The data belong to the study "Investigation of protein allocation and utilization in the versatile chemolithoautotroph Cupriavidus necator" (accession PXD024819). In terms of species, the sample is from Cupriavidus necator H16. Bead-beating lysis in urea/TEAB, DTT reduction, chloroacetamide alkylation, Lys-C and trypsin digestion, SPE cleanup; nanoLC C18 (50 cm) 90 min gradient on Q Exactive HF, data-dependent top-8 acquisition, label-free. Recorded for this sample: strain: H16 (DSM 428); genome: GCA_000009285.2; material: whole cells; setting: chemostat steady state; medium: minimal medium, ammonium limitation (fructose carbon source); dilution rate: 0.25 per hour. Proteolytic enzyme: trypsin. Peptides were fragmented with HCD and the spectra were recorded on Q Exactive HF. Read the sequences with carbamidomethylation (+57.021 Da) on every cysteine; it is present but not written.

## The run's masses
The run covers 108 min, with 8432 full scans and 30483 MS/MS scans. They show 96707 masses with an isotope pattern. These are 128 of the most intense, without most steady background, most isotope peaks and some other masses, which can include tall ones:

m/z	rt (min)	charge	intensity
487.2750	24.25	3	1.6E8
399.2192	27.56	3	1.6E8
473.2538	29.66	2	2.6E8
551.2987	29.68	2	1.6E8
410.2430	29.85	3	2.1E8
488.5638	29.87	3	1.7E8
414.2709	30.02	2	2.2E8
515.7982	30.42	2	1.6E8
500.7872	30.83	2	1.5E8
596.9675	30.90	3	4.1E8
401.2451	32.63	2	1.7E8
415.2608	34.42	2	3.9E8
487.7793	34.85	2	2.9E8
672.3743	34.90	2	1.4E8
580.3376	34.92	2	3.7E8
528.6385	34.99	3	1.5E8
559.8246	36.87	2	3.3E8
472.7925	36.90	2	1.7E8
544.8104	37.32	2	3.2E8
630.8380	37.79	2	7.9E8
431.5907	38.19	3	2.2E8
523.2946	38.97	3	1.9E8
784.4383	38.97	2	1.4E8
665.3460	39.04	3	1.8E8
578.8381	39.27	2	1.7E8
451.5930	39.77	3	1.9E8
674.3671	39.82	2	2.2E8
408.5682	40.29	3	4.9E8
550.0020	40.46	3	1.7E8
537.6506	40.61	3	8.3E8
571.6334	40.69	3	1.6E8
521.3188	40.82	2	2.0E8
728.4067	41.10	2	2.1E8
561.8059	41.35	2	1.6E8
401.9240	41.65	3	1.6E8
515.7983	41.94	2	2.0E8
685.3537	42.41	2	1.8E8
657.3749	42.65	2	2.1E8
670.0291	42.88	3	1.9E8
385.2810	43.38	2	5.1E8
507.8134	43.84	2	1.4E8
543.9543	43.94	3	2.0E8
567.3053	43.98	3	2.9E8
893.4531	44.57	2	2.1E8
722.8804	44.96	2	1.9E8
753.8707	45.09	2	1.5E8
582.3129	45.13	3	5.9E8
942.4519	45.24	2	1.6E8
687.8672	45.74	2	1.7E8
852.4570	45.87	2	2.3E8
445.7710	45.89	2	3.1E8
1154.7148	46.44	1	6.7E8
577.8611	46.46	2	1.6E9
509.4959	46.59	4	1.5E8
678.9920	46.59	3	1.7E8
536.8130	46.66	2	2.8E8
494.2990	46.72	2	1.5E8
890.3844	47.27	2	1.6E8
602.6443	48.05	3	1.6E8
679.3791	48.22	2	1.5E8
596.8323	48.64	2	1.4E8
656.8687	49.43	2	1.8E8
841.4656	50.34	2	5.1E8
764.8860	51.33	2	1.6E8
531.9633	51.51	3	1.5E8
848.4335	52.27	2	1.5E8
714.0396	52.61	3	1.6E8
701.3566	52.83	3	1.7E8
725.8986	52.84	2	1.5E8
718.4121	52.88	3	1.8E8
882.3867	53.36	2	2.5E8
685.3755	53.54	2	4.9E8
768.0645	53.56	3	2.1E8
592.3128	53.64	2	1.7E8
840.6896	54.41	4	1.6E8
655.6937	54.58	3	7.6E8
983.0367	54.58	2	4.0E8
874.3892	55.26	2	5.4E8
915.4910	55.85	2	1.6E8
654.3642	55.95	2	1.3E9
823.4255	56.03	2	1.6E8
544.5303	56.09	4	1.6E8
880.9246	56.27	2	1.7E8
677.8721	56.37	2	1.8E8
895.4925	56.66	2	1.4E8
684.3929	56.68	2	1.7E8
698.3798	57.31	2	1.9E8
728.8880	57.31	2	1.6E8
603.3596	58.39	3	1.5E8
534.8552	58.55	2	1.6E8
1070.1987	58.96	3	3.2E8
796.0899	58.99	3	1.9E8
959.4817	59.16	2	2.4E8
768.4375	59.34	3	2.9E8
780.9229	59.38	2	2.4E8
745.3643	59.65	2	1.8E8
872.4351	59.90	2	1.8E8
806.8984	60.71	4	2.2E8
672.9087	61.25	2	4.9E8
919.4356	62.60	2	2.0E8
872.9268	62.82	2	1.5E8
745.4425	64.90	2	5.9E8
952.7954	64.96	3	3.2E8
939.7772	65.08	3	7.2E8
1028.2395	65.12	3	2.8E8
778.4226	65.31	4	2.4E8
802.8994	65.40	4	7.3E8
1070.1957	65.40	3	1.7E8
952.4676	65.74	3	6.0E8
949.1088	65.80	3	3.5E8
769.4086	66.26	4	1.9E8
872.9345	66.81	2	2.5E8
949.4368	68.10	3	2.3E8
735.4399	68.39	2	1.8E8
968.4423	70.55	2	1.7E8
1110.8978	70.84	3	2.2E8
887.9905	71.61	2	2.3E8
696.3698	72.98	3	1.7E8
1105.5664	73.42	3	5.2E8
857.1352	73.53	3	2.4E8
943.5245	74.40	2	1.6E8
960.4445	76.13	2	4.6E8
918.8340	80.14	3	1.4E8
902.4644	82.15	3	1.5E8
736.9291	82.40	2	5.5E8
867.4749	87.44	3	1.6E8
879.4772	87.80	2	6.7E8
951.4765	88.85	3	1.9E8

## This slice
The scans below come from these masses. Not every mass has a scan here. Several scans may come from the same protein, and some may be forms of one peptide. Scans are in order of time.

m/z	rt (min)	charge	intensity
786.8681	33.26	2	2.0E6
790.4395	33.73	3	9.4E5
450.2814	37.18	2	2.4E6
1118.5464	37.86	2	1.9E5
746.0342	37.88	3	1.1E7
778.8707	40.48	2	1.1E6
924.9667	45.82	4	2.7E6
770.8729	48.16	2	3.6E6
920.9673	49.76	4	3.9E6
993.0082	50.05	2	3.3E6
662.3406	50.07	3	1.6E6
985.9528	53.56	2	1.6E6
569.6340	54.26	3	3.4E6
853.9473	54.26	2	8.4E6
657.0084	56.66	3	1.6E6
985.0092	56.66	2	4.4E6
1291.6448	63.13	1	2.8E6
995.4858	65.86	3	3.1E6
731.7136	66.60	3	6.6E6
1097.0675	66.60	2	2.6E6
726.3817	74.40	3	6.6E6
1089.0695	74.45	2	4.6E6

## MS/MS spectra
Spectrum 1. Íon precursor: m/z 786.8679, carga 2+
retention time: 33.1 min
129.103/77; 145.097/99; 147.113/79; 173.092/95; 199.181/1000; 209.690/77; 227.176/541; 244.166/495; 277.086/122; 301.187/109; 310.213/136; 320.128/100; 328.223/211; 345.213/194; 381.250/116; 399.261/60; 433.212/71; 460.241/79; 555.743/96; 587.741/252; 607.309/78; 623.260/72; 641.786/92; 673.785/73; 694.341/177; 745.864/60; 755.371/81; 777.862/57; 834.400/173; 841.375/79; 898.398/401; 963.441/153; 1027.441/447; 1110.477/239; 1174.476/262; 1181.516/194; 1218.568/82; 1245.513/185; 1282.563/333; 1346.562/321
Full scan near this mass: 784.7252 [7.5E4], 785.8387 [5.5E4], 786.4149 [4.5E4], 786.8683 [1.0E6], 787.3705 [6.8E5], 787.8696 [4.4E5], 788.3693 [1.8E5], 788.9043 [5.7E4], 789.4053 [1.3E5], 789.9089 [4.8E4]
Best candidate: LITAM(+15.99)EGM(+15.99)SFDTPK (0.99)
Source protein: ABC transporter permease (H16_A2257, Q0K9G7)
Marked peaks:
- 147.113: y1
- 244.166: y2
- 345.213: y3
- 460.241: y4
- 607.309: y5
- 694.341: y6
- 841.375: y7
- 898.398: y8
- 1027.441: y9
- 1174.476: y10
- 587.741: y10²⁺
- 1245.513: y11
- 623.260: y11²⁺
- 1346.562: y12
- 673.785: y12²⁺
- 227.176: b2
- 328.223: b3
- 399.261: b4
- 129.103: y1-H2O
- 834.400: y8-CH4SO
- 963.441: y9-CH4SO
- 1110.477: y10-CH4SO
- 555.743: y10-CH4SO²⁺
- 1181.516: y11-CH4SO
- 1282.563: y12-CH4SO
- 641.786: y12-CH4SO²⁺
- 310.213: b3-H2O
- 381.250: b4-H2O
- 199.181: a2
- 777.862: precursor-H2O²⁺
- 145.097: int. TA-CO
- 173.092: int. TA
- 277.086: int. M(+15.99)E
- 320.128: int. TAM(+15.99)
- 433.212: int. ITAM(+15.99)

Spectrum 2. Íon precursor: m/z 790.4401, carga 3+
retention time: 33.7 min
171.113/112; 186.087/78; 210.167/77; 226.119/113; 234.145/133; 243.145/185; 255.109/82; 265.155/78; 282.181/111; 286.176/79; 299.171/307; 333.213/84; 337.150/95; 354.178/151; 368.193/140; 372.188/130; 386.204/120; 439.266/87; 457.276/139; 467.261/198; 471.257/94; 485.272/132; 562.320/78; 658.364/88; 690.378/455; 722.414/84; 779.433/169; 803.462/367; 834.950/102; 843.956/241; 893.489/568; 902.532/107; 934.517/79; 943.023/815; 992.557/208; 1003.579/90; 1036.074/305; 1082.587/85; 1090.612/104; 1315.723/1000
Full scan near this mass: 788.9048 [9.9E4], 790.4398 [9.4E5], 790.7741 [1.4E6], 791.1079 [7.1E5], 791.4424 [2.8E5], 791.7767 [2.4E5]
Best candidate: LGQSVVVENKPGASTVIGATQVSK (0.99)
Source protein: Probable extra-cytoplasmic solute receptor (H16_B2308, Q0JYT4)
Marked peaks:
- 234.145: y2
- 333.213: y3
- 562.320: y5
- 690.378: y7
- 803.462: y8
- 902.532: y9
- 1003.579: y10
- 1090.612: y11
- 1315.723: y14
- 658.364: y14²⁺
- 722.414: y15²⁺
- 779.433: y16²⁺
- 843.956: y17²⁺
- 893.489: y18²⁺
- 943.023: y19²⁺
- 992.557: y20²⁺
- 1036.074: y21²⁺
- 171.113: b2
- 299.171: b3
- 386.204: b4
- 485.272: b5
- 834.950: y17-H2O²⁺
- 934.517: y19-NH3²⁺
- 368.193: b4-H2O
- 467.261: b5-H2O
- 457.276: a5
- 186.087: int. GQ
- 226.119: int. PGA
- 243.145: int. NK
- 286.176: int. SVV
- 354.178: int. ENK-H2O
- 372.188: int. ENK
- 471.257: int. VENK

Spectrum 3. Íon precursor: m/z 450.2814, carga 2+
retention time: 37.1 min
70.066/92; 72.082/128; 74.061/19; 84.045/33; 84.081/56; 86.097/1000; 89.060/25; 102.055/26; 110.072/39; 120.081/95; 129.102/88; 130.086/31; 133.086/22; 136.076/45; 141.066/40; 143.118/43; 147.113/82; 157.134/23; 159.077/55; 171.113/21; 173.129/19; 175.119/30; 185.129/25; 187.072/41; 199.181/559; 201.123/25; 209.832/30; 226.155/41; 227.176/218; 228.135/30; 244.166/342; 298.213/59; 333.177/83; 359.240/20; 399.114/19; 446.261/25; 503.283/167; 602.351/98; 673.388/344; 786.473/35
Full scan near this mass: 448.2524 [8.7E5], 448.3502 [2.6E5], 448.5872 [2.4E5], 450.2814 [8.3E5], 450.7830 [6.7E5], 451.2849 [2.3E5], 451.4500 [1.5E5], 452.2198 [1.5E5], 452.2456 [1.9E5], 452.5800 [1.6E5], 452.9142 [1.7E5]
Best candidate: LLAVGLGEK (0.99)
Source protein: Probable extra-cytoplasmic solute receptor (H16_B2308, Q0JYT4)
Marked peaks:
- 147.113: y1
- 333.177: y3
- 446.261: y4
- 503.283: y5
- 602.351: y6
- 673.388: y7
- 786.473: y8
- 227.176: b2
- 298.213: b3
- 129.102: y1-H2O
- 130.086: y1-NH3
- 199.181: a2
- 143.118: int. AV-CO
- 157.134: int. LA-CO
- 159.077: int. GE-CO
- 171.113: int. AV
- 185.129: int. LA
- 187.072: int. GE
- 228.135: int. AVG
- 72.082: V immonium
- 84.045: E-H2O immonium
- 84.081: K-NH3 immonium
- 86.097: L/I immonium
- 102.055: E immonium

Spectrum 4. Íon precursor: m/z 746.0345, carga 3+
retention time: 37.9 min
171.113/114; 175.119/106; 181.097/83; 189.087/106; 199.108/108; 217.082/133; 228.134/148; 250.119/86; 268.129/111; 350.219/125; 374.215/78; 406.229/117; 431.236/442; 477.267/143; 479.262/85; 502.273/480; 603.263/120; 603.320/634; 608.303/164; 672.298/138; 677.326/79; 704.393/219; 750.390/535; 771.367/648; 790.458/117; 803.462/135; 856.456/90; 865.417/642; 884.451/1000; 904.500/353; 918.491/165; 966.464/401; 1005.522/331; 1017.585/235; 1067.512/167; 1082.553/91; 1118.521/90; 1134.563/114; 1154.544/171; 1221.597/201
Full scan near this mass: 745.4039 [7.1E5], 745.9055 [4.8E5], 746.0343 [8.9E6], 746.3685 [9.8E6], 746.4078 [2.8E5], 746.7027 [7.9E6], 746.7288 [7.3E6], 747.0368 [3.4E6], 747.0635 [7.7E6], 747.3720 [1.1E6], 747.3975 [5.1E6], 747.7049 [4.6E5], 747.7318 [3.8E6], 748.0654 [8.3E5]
Best candidate: IVHEEYLPTSTTDFTAGAQR (0.99)
Source protein: ABC transporter permease (H16_A2257, Q0K9G7)
Marked peaks:
- 175.119: y1
- 374.215: y3
- 431.236: y4
- 502.273: y5
- 603.320: y6
- 750.390: y7
- 865.417: y8
- 966.464: y9
- 1067.512: y10
- 1154.544: y11
- 350.219: b3
- 479.262: b4
- 608.303: b5
- 771.367: b6
- 884.451: b7
- 1082.553: b9
- 856.456: a7
- 171.113: int. PT-CO
- 181.097: int. PT-H2O
- 189.087: int. TS
- 199.108: int. PT
- 217.082: int. TD
- 603.263: int. PTSTTD
Looks chimeric with: VQIVHGGVGGISESDVNLATASK (3+), giving b2 228.134, y4 406.229, y5 477.267, y7 704.393, b8 790.458, y8 803.462, b10 904.500, y9 918.491, y10 1005.522, b11 1017.585, y11 1134.563, y12 1221.597

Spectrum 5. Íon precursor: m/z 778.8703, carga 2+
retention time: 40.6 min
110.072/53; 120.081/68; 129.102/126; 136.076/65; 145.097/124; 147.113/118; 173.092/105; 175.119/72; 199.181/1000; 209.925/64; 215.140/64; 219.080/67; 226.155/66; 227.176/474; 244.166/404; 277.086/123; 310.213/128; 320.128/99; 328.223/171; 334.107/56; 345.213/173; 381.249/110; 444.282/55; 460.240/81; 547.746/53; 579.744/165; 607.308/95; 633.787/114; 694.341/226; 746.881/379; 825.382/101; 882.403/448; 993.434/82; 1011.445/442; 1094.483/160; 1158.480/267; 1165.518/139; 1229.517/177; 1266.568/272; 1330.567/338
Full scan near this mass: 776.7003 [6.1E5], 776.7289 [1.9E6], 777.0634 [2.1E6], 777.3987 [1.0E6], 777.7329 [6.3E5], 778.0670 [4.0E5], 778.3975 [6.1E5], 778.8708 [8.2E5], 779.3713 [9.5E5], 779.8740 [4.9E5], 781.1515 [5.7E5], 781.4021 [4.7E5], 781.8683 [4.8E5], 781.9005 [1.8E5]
Against scan 1, this peptide measures about 16.00 Da lighter. Recurring here: scan 1's b2, b3, y1, y2, y3, y4, y5 and y6. Shifted by that mass, divided by the ion's charge: scan 1's y7 to 825.382, y8 to 882.403, y9 to 1011.445, y10 to 1158.480, y10²⁺ to 579.744.
Best candidate: LITAM(+15.99)EGMSFDTPK (0.99)
Source protein: ABC transporter permease (H16_A2257, Q0K9G7)
Marked peaks:
- 147.113: y1
- 244.166: y2
- 345.213: y3
- 460.240: y4
- 607.308: y5
- 694.341: y6
- 825.382: y7
- 882.403: y8
- 1011.445: y9
- 1158.480: y10
- 579.744: y10²⁺
- 1229.517: y11
- 1330.567: y12
- 227.176: b2
- 328.223: b3
- 129.102: y1-H2O
- 226.155: y2-H2O
- 993.434: y9-H2O
- 1094.483: y10-CH4SO
- 547.746: y10-CH4SO²⁺
- 1165.518: y11-CH4SO
- 1266.568: y12-CH4SO
- 310.213: b3-H2O
- 381.249: b4-H2O
- 199.181: a2
- 145.097: int. TA-CO
- 173.092: int. TA
- 215.140: int. IT
- 219.080: int. AM(+15.99)
- 277.086: int. M(+15.99)E
- 320.128: int. TAM(+15.99)
- 334.107: int. M(+15.99)EG
- 120.081: F immonium

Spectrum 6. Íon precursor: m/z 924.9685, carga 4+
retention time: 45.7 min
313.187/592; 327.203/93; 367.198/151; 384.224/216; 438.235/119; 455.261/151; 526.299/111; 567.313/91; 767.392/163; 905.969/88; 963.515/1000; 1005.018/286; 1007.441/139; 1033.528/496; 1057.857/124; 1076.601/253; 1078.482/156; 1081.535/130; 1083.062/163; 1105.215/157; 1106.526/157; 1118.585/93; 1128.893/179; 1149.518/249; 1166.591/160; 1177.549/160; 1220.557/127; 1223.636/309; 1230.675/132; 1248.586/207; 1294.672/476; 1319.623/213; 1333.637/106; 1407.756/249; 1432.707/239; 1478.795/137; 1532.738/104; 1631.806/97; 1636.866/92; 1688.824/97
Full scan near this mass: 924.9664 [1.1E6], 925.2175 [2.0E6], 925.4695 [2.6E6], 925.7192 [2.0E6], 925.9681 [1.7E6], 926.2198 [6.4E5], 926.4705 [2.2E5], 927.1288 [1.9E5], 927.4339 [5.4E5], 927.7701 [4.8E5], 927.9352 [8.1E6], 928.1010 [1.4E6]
Best candidate: AQLAAAYSDDRADIAVGPTSSGTALAM(+15.99)LPVAEEYKK (0.99)
Source protein: ABC transporter permease (H16_A2257, Q0K9G7)
Marked peaks:
- 567.313: y4
- 767.392: y6
- 963.515: y8
- 1076.601: y9
- 1223.636: y10
- 1294.672: y11
- 1407.756: y12
- 1478.795: y13
- 1636.866: y15
- 905.969: y17²⁺
- 1005.018: y19²⁺
- 1033.528: y20²⁺
- 1083.062: y21²⁺
- 1118.585: y22²⁺
- 1057.857: y30³⁺
- 1081.535: y31³⁺
- 1105.215: y32³⁺
- 1128.893: y33³⁺
- 1166.591: y34³⁺
- 313.187: b3
- 384.224: b4
- 455.261: b5
- 526.299: b6
- 1532.738: b15
- 1631.806: b16
- 1688.824: b17
- 1230.675: y11-CH4SO
- 367.198: b4-NH3
- 438.235: b5-NH3
- 327.203: int. LAAA

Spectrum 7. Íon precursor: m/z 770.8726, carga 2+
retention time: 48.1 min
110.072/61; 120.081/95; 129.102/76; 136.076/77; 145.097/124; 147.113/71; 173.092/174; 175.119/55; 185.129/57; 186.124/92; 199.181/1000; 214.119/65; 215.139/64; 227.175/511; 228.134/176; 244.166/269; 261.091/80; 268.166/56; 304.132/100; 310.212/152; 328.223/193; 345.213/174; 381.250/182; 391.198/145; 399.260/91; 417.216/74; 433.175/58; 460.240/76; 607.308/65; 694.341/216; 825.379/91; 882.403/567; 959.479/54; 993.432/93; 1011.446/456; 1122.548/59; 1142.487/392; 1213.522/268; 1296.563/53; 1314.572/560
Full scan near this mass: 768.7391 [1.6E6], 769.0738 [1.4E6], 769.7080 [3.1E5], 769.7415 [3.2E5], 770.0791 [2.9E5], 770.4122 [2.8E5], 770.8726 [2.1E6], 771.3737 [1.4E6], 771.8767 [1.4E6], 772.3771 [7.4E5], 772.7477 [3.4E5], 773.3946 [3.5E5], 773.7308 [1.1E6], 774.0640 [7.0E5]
Compared with scan 5, the neutral mass is about 16.00 Da lighter. Recurring here: scan 5's y2, y3, y4, y5, y6, y7, y8 and y9. Shifted by that mass: that scan's y10 to 1142.487, y11 to 1213.522, y12 to 1314.572.
Best candidate: LITAMEGMSFDTPK (0.99)
Source protein: ABC transporter permease (H16_A2257, Q0K9G7)
Marked peaks:
- 147.113: y1
- 244.166: y2
- 345.213: y3
- 460.240: y4
- 607.308: y5
- 694.341: y6
- 825.379: y7
- 882.403: y8
- 1011.446: y9
- 1142.487: y10
- 1213.522: y11
- 1314.572: y12
- 227.175: b2
- 328.223: b3
- 399.260: b4
- 129.102: y1-H2O
- 993.432: y9-H2O
- 1296.563: y12-H2O
- 310.212: b3-H2O
- 381.250: b4-H2O
- 199.181: a2
- 145.097: int. TA-CO
- 173.092: int. TA
- 215.139: int. IT
- 261.091: int. ME
- 304.132: int. TAM
- 417.216: int. ITAM
- 433.175: int. TAME
- 120.081: F immonium

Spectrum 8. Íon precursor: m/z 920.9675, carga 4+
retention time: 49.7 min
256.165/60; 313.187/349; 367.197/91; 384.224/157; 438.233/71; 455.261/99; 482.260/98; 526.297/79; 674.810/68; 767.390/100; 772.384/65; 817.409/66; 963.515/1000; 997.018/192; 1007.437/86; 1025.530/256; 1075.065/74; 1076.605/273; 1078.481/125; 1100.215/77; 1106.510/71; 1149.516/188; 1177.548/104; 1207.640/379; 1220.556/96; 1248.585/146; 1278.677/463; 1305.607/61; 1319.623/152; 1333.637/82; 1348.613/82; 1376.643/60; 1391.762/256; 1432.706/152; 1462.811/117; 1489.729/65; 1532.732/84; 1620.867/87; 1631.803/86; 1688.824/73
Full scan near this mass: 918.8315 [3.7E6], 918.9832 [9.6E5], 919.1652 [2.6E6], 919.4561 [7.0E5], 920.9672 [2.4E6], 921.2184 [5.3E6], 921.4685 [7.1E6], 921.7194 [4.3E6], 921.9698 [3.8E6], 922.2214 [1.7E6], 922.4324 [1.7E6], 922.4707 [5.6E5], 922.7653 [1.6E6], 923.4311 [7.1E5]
Relative to scan 6, this peptide measures about 16.00 Da lighter. Shared peaks include that scan's b5, b6, b15, b16, b17, y6, y8 and y9. Shifted by that mass, divided by the ion's charge: scan 6's y10 to 1207.640, y11 to 1278.677, y12 to 1391.762, y15 to 1620.867, y19²⁺ to 997.018.
Best candidate: AQLAAAYSDDRADIAVGPTSSGTALAMLPVAEEYKK (0.90)
Source protein: ABC transporter permease (H16_A2257, Q0K9G7)
Marked peaks:
- 767.390: y6
- 963.515: y8
- 482.260: y8²⁺
- 1076.605: y9
- 1207.640: y10
- 1278.677: y11
- 1391.762: y12
- 1620.867: y15
- 997.018: y19²⁺
- 1025.530: y20²⁺
- 1075.065: y21²⁺
- 313.187: b3
- 384.224: b4
- 455.261: b5
- 526.297: b6
- 1348.613: b13
- 674.810: b13²⁺
- 1532.732: b15
- 1631.803: b16
- 1688.824: b17
- 367.197: b4-NH3
- 438.233: b5-NH3
- 256.165: int. LAA

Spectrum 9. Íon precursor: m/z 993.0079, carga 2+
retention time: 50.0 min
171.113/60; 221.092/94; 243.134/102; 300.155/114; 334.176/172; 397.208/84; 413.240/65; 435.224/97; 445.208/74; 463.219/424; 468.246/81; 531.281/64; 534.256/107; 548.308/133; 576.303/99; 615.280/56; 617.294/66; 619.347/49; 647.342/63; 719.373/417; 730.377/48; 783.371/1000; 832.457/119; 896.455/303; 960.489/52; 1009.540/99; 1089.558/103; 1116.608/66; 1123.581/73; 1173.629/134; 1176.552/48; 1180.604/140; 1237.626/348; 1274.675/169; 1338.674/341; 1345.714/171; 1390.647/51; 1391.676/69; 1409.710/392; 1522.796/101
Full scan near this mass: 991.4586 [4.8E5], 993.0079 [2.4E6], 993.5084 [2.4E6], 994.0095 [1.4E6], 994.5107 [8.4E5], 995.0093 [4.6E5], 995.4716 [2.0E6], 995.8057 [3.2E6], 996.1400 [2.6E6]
Best candidate: YGIEIATGGNILPAM(+15.99)ASYK (0.99)
Source protein: ABC transporter permease (H16_A2257, Q0K9G7)
Marked peaks:
- 397.208: y3
- 468.246: y4
- 615.280: y5
- 783.371: y7
- 896.455: y8
- 1009.540: y9
- 1123.581: y10
- 1180.604: y11
- 1237.626: y12
- 1338.674: y13
- 1409.710: y14
- 1522.796: y15
- 221.092: b2
- 334.176: b3
- 463.219: b4
- 576.303: b5
- 647.342: b6
- 1089.558: b11
- 719.373: y7-CH4SO
- 832.457: y8-CH4SO
- 1116.608: y11-CH4SO
- 1173.629: y12-CH4SO
- 1274.675: y13-CH4SO
- 1345.714: y14-CH4SO
- 445.208: b4-H2O
- 730.377: b7-H2O
- 435.224: a4
- 548.308: a5
- 619.347: a6
- 171.113: int. GI
- 243.134: int. IE
- 300.155: int. GIE
- 413.240: int. GIEI

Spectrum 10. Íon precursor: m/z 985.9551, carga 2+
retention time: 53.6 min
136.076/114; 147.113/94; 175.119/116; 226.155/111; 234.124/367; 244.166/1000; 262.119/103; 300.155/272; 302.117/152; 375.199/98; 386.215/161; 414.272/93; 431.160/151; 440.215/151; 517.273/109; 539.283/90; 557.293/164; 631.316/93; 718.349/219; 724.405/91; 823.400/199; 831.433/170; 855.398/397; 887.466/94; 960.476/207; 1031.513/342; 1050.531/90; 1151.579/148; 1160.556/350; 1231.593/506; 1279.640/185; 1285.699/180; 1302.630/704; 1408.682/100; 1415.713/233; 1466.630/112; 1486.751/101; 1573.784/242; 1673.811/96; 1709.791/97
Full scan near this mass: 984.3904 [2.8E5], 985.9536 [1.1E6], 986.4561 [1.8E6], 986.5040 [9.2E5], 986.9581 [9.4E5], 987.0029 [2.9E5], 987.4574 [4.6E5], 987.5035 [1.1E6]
Best candidate: NFPGM(+15.99)EGATYYYFGIPK (0.99)
Source protein: ABC transporter permease (H16_A2257, Q0K9G7)
Marked peaks:
- 147.113: y1
- 244.166: y2
- 414.272: y4
- 724.405: y6
- 887.466: y7
- 1050.531: y8
- 1151.579: y9
- 1279.640: y11
- 1408.682: y12
- 1709.791: y15
- 855.398: y15²⁺
- 262.119: b2
- 226.155: y2-H2O
- 631.316: y11-H2O²⁺
- 823.400: y15-CH4SO²⁺
- 234.124: a2
- 302.117: int. PGM(+15.99)
- 431.160: int. PGM(+15.99)E
- 136.076: Y immonium
Looks chimeric with: GELVSAIAAEAELSNAAAER (2+), giving y1 175.119, b3 300.155, y3 375.199, y5 517.273, b6 557.293, y7 718.349, y8 831.433, y9 960.476, y10 1031.513, y11 1160.556, y12 1231.593, y13 1302.630, y14 1415.713, y15 1486.751, y16 1573.784

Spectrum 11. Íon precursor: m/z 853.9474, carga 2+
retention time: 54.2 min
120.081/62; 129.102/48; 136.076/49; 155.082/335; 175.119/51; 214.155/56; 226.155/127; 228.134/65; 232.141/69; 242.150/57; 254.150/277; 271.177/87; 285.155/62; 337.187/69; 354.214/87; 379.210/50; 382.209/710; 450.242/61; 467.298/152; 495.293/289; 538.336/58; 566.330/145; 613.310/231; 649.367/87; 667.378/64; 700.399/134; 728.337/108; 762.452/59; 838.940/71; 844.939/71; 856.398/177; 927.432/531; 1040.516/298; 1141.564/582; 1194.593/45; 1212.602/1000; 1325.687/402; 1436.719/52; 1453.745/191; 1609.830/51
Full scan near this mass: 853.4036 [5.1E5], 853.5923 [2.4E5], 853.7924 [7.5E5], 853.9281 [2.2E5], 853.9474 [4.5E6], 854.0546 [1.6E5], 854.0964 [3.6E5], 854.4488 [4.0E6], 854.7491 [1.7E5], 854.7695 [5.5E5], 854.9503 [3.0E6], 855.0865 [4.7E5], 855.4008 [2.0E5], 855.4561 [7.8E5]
Best candidate: PGVQIATLAQDYAFGR (0.99)
Source protein: ABC transporter permease (H16_A2257, Q0K9G7)
Marked peaks:
- 175.119: y1
- 232.141: y2
- 379.210: y3
- 450.242: y4
- 613.310: y5
- 728.337: y6
- 856.398: y7
- 927.432: y8
- 1040.516: y9
- 1141.564: y10
- 1212.602: y11
- 1325.687: y12
- 1453.745: y13
- 1609.830: y15
- 155.082: b2
- 254.150: b3
- 382.209: b4
- 495.293: b5
- 566.330: b6
- 667.378: b7
- 1194.593: y11-H2O
- 1436.719: y13-NH3
- 649.367: b7-H2O
- 762.452: b8-H2O
- 226.155: a3
- 354.214: a4
- 467.298: a5
- 538.336: a6
- 844.939: precursor-H2O²⁺
- 214.155: int. QI-CO
- 228.134: int. VQ
- 242.150: int. QI
- 285.155: int. GVQ
- 120.081: F immonium
- 136.076: Y immonium

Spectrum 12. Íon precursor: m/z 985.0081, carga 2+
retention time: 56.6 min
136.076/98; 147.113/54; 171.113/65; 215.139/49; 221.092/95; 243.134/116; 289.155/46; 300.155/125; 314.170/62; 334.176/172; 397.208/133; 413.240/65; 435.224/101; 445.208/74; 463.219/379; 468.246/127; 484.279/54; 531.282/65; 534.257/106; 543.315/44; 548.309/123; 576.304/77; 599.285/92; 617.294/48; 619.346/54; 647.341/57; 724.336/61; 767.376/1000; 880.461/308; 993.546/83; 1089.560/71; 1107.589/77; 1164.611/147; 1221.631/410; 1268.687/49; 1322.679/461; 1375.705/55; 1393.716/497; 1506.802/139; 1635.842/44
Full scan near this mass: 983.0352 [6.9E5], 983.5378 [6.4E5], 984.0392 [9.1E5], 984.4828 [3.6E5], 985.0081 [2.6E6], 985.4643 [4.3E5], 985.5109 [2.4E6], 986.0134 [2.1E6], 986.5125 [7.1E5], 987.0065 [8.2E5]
Compared with scan 9, the neutral mass is about 16.00 Da lighter. Shared peaks include that scan's b2, b3, b4, b5, b6, b11, y3 and y4. Moved by the same mass: scan 9's y5 to 599.285, y7 to 767.376, y8 to 880.461, y9 to 993.546, y10 to 1107.589.
Best candidate: YGIEIATGGNILPAMASYK (0.99)
Source protein: ABC transporter permease (H16_A2257, Q0K9G7)
Marked peaks:
- 147.113: y1
- 397.208: y3
- 468.246: y4
- 599.285: y5
- 767.376: y7
- 880.461: y8
- 993.546: y9
- 1107.589: y10
- 1164.611: y11
- 1221.631: y12
- 1322.679: y13
- 1393.716: y14
- 1506.802: y15
- 1635.842: y16
- 221.092: b2
- 334.176: b3
- 463.219: b4
- 576.304: b5
- 647.341: b6
- 1089.560: b11
- 1375.705: y14-H2O
- 445.208: b4-H2O
- 435.224: a4
- 548.309: a5
- 619.346: a6
- 171.113: int. GI
- 215.139: int. IE-CO
- 243.134: int. IE
- 300.155: int. GIE
- 314.170: int. EIA
- 413.240: int. GIEI
- 136.076: Y immonium

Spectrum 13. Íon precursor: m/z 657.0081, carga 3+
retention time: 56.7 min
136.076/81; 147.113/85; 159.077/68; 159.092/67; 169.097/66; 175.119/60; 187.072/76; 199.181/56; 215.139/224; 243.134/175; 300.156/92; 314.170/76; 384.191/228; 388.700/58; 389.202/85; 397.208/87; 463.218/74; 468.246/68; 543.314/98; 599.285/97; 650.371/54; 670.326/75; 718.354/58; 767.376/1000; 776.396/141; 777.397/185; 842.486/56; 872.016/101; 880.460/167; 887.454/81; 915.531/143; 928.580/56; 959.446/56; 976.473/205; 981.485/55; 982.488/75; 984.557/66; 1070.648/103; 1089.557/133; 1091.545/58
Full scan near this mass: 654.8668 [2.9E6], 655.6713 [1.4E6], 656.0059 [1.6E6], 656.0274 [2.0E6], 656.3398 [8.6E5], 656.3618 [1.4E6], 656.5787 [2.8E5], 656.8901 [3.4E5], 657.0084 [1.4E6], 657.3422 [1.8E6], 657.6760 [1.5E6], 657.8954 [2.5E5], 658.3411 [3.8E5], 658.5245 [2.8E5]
The same neutral mass as scan 12, in a different charge state and at about the same time. Recurring here: scan 12's b4, b11, y1, y3, y4, y5, y7 and y8.
Best candidate: YGIEIATGGNILPAMASYK (0.99)
Source protein: ABC transporter permease (H16_A2257, Q0K9G7)
Marked peaks:
- 147.113: y1
- 397.208: y3
- 468.246: y4
- 599.285: y5
- 670.326: y6
- 767.376: y7
- 384.191: y7²⁺
- 880.460: y8
- 463.218: b4
- 976.473: b10
- 1089.557: b11
- 959.446: b10-NH3
- 159.077: int. TG
- 169.097: int. PA
- 215.139: int. IE-CO
- 243.134: int. IE
- 300.156: int. GIE
- 314.170: int. EIA
- 136.076: Y immonium

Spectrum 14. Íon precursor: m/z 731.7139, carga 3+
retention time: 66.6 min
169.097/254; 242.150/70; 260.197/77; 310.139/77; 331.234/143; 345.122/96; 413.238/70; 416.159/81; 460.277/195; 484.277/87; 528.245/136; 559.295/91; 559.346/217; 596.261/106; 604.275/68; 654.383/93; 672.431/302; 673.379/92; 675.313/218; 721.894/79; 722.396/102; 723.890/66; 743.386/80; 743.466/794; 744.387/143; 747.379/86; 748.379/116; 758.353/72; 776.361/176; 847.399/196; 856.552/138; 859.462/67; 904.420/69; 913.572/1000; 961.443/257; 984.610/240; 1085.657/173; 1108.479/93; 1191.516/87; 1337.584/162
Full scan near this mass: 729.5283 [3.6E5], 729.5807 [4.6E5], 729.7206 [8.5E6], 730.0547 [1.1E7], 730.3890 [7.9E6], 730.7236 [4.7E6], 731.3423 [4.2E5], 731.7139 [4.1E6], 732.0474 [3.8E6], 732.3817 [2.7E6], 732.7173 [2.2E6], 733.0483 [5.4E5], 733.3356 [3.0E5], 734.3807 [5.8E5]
Best candidate: APPDFFTAGGM(+15.99)TAGIALVEALK (0.98)
Source protein: ABC transporter permease (H16_A2257, Q0K9G7)
Marked peaks:
- 260.197: y2
- 331.234: y3
- 460.277: y4
- 559.346: y5
- 672.431: y6
- 743.466: y7
- 856.552: y8
- 913.572: y9
- 984.610: y10
- 1085.657: y11
- 169.097: b2
- 528.245: b5
- 675.313: b6
- 776.361: b7
- 847.399: b8
- 904.420: b9
- 961.443: b10
- 1108.479: b11
- 1337.584: b14
- 758.353: b7-H2O
- 1191.516: b12-H2O
- 242.150: int. AGI
- 310.139: int. PPD
- 413.238: int. ALVE
- 604.275: int. PPDFF

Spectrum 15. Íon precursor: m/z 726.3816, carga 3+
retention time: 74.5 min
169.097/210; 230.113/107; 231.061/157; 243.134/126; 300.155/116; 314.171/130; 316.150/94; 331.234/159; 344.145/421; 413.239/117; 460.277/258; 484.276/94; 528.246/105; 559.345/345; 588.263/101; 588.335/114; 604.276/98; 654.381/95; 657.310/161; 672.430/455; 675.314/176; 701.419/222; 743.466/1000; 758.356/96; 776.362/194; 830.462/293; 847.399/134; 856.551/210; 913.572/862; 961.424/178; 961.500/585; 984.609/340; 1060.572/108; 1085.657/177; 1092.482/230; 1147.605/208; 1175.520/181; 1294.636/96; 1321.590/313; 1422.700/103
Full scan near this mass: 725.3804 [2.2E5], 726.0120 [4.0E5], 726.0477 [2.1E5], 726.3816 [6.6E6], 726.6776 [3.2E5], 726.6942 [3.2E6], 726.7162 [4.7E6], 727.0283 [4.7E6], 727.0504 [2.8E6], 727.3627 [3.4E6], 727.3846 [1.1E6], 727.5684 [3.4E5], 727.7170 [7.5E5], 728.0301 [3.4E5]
Compared with scan 14, this peptide measures about 16.00 Da lighter. The peaks in common include that scan's y4, y5, y6, y7, y8, y9, y10 and y11. Moved by the same mass: scan 14's b11 to 1092.482, b14 to 1321.590.
Best candidate: APPDFFTAGGMTAGIALVEALK (0.99)
Source protein: ABC transporter permease (H16_A2257, Q0K9G7)
Marked peaks:
- 331.234: y3
- 460.277: y4
- 559.345: y5
- 672.430: y6
- 743.466: y7
- 856.551: y8
- 913.572: y9
- 984.609: y10
- 1085.657: y11
- 169.097: b2
- 528.246: b5
- 675.314: b6
- 776.362: b7
- 847.399: b8
- 1092.482: b11
- 1321.590: b14
- 657.310: b6-H2O
- 758.356: b7-H2O
- 1175.520: b12-H2O
- 230.113: int. TAG
- 300.155: int. VEA
- 314.171: int. EAL
- 413.239: int. ALVE
- 604.276: int. PPDFF

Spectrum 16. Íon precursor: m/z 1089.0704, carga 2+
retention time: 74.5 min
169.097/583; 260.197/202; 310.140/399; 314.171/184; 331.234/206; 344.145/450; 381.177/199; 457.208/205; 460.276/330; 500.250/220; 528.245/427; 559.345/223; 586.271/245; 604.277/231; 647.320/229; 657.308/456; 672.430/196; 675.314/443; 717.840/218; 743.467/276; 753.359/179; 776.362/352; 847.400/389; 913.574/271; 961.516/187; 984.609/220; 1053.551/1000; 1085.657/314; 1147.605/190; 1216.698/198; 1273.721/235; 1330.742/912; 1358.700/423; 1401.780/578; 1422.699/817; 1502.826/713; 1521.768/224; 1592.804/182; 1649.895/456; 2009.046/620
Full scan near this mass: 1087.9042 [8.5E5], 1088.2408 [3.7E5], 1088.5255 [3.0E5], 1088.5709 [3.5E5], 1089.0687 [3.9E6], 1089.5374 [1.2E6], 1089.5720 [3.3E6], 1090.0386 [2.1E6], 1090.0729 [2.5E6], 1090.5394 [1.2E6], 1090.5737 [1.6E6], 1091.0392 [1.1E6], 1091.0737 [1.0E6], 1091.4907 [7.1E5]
The same neutral mass as scan 15, in a different charge state and at about the same time. Recurring here: scan 15's y3, y4, y5, y6, y7, y9, y10 and y11.
Best candidate: APPDFFTAGGMTAGIALVEALK (0.99)
Source protein: ABC transporter permease (H16_A2257, Q0K9G7)
Marked peaks:
- 260.197: y2
- 331.234: y3
- 460.276: y4
- 559.345: y5
- 672.430: y6
- 743.467: y7
- 913.574: y9
- 984.609: y10
- 1085.657: y11
- 1216.698: y12
- 1273.721: y13
- 1330.742: y14
- 1401.780: y15
- 1502.826: y16
- 1649.895: y17
- 2009.046: y20
- 1053.551: y21²⁺
- 169.097: b2
- 381.177: b4
- 528.245: b5
- 675.314: b6
- 776.362: b7
- 847.400: b8
- 657.308: b6-H2O
- 500.250: a5
- 647.320: a6
- 310.140: int. PPD
- 314.171: int. EAL
- 457.208: int. PPDF
- 604.277: int. PPDFF

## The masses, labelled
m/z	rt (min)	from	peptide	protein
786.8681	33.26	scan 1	LITAM(+15.99)EGM(+15.99)SFDTPK	ABC transporter permease (Q0K9G7)
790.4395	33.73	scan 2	LGQSVVVENKPGASTVIGATQVSK	Probable extra-cytoplasmic solute receptor (Q0JYT4)
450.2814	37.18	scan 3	LLAVGLGEK	Probable extra-cytoplasmic solute receptor (Q0JYT4)
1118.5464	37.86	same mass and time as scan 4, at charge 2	IVHEEYLPTSTTDFTAGAQR	ABC transporter permease (Q0K9G7)
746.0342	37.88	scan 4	IVHEEYLPTSTTDFTAGAQR	ABC transporter permease (Q0K9G7)
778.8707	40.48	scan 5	LITAM(+15.99)EGMSFDTPK	ABC transporter permease (Q0K9G7)
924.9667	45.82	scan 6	AQLAAAYSDDRADIAVGPTSSGTALAM(+15.99)LPVAEEYKK	ABC transporter permease (Q0K9G7)
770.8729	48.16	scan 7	LITAMEGMSFDTPK	ABC transporter permease (Q0K9G7)
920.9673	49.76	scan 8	AQLAAAYSDDRADIAVGPTSSGTALAMLPVAEEYKK	ABC transporter permease (Q0K9G7)
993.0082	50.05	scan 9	YGIEIATGGNILPAM(+15.99)ASYK	ABC transporter permease (Q0K9G7)
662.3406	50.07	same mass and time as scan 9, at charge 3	YGIEIATGGNILPAM(+15.99)ASYK	ABC transporter permease (Q0K9G7)
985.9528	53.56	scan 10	NFPGM(+15.99)EGATYYYFGIPK	ABC transporter permease (Q0K9G7)
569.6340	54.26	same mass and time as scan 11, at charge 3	PGVQIATLAQDYAFGR	ABC transporter permease (Q0K9G7)
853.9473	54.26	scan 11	PGVQIATLAQDYAFGR	ABC transporter permease (Q0K9G7)
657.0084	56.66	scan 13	YGIEIATGGNILPAMASYK	ABC transporter permease (Q0K9G7)
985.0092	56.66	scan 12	YGIEIATGGNILPAMASYK	ABC transporter permease (Q0K9G7)
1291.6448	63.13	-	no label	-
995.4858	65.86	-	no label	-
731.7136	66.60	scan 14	APPDFFTAGGM(+15.99)TAGIALVEALK	ABC transporter permease (Q0K9G7)
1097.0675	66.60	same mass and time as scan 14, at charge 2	APPDFFTAGGM(+15.99)TAGIALVEALK	ABC transporter permease (Q0K9G7)
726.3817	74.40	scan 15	APPDFFTAGGMTAGIALVEALK	ABC transporter permease (Q0K9G7)
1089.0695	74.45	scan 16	APPDFFTAGGMTAGIALVEALK	ABC transporter permease (Q0K9G7)

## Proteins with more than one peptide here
- Scans 1, 4, 5, 6, 7, 8, 9, 10, 11, 12, 13, 14, 15 and 16: 7 peptides of ABC transporter permease (H16_A2257, Q0K9G7). These scans cover residues 86-121, 163-178, 193-212, 247-282, 299-320 and 331-344 of its 395 residues.
- Scans 2 and 3: 2 peptides of Probable extra-cytoplasmic solute receptor (H16_B2308, Q0JYT4). These scans cover residues 55-87 of its 329 residues.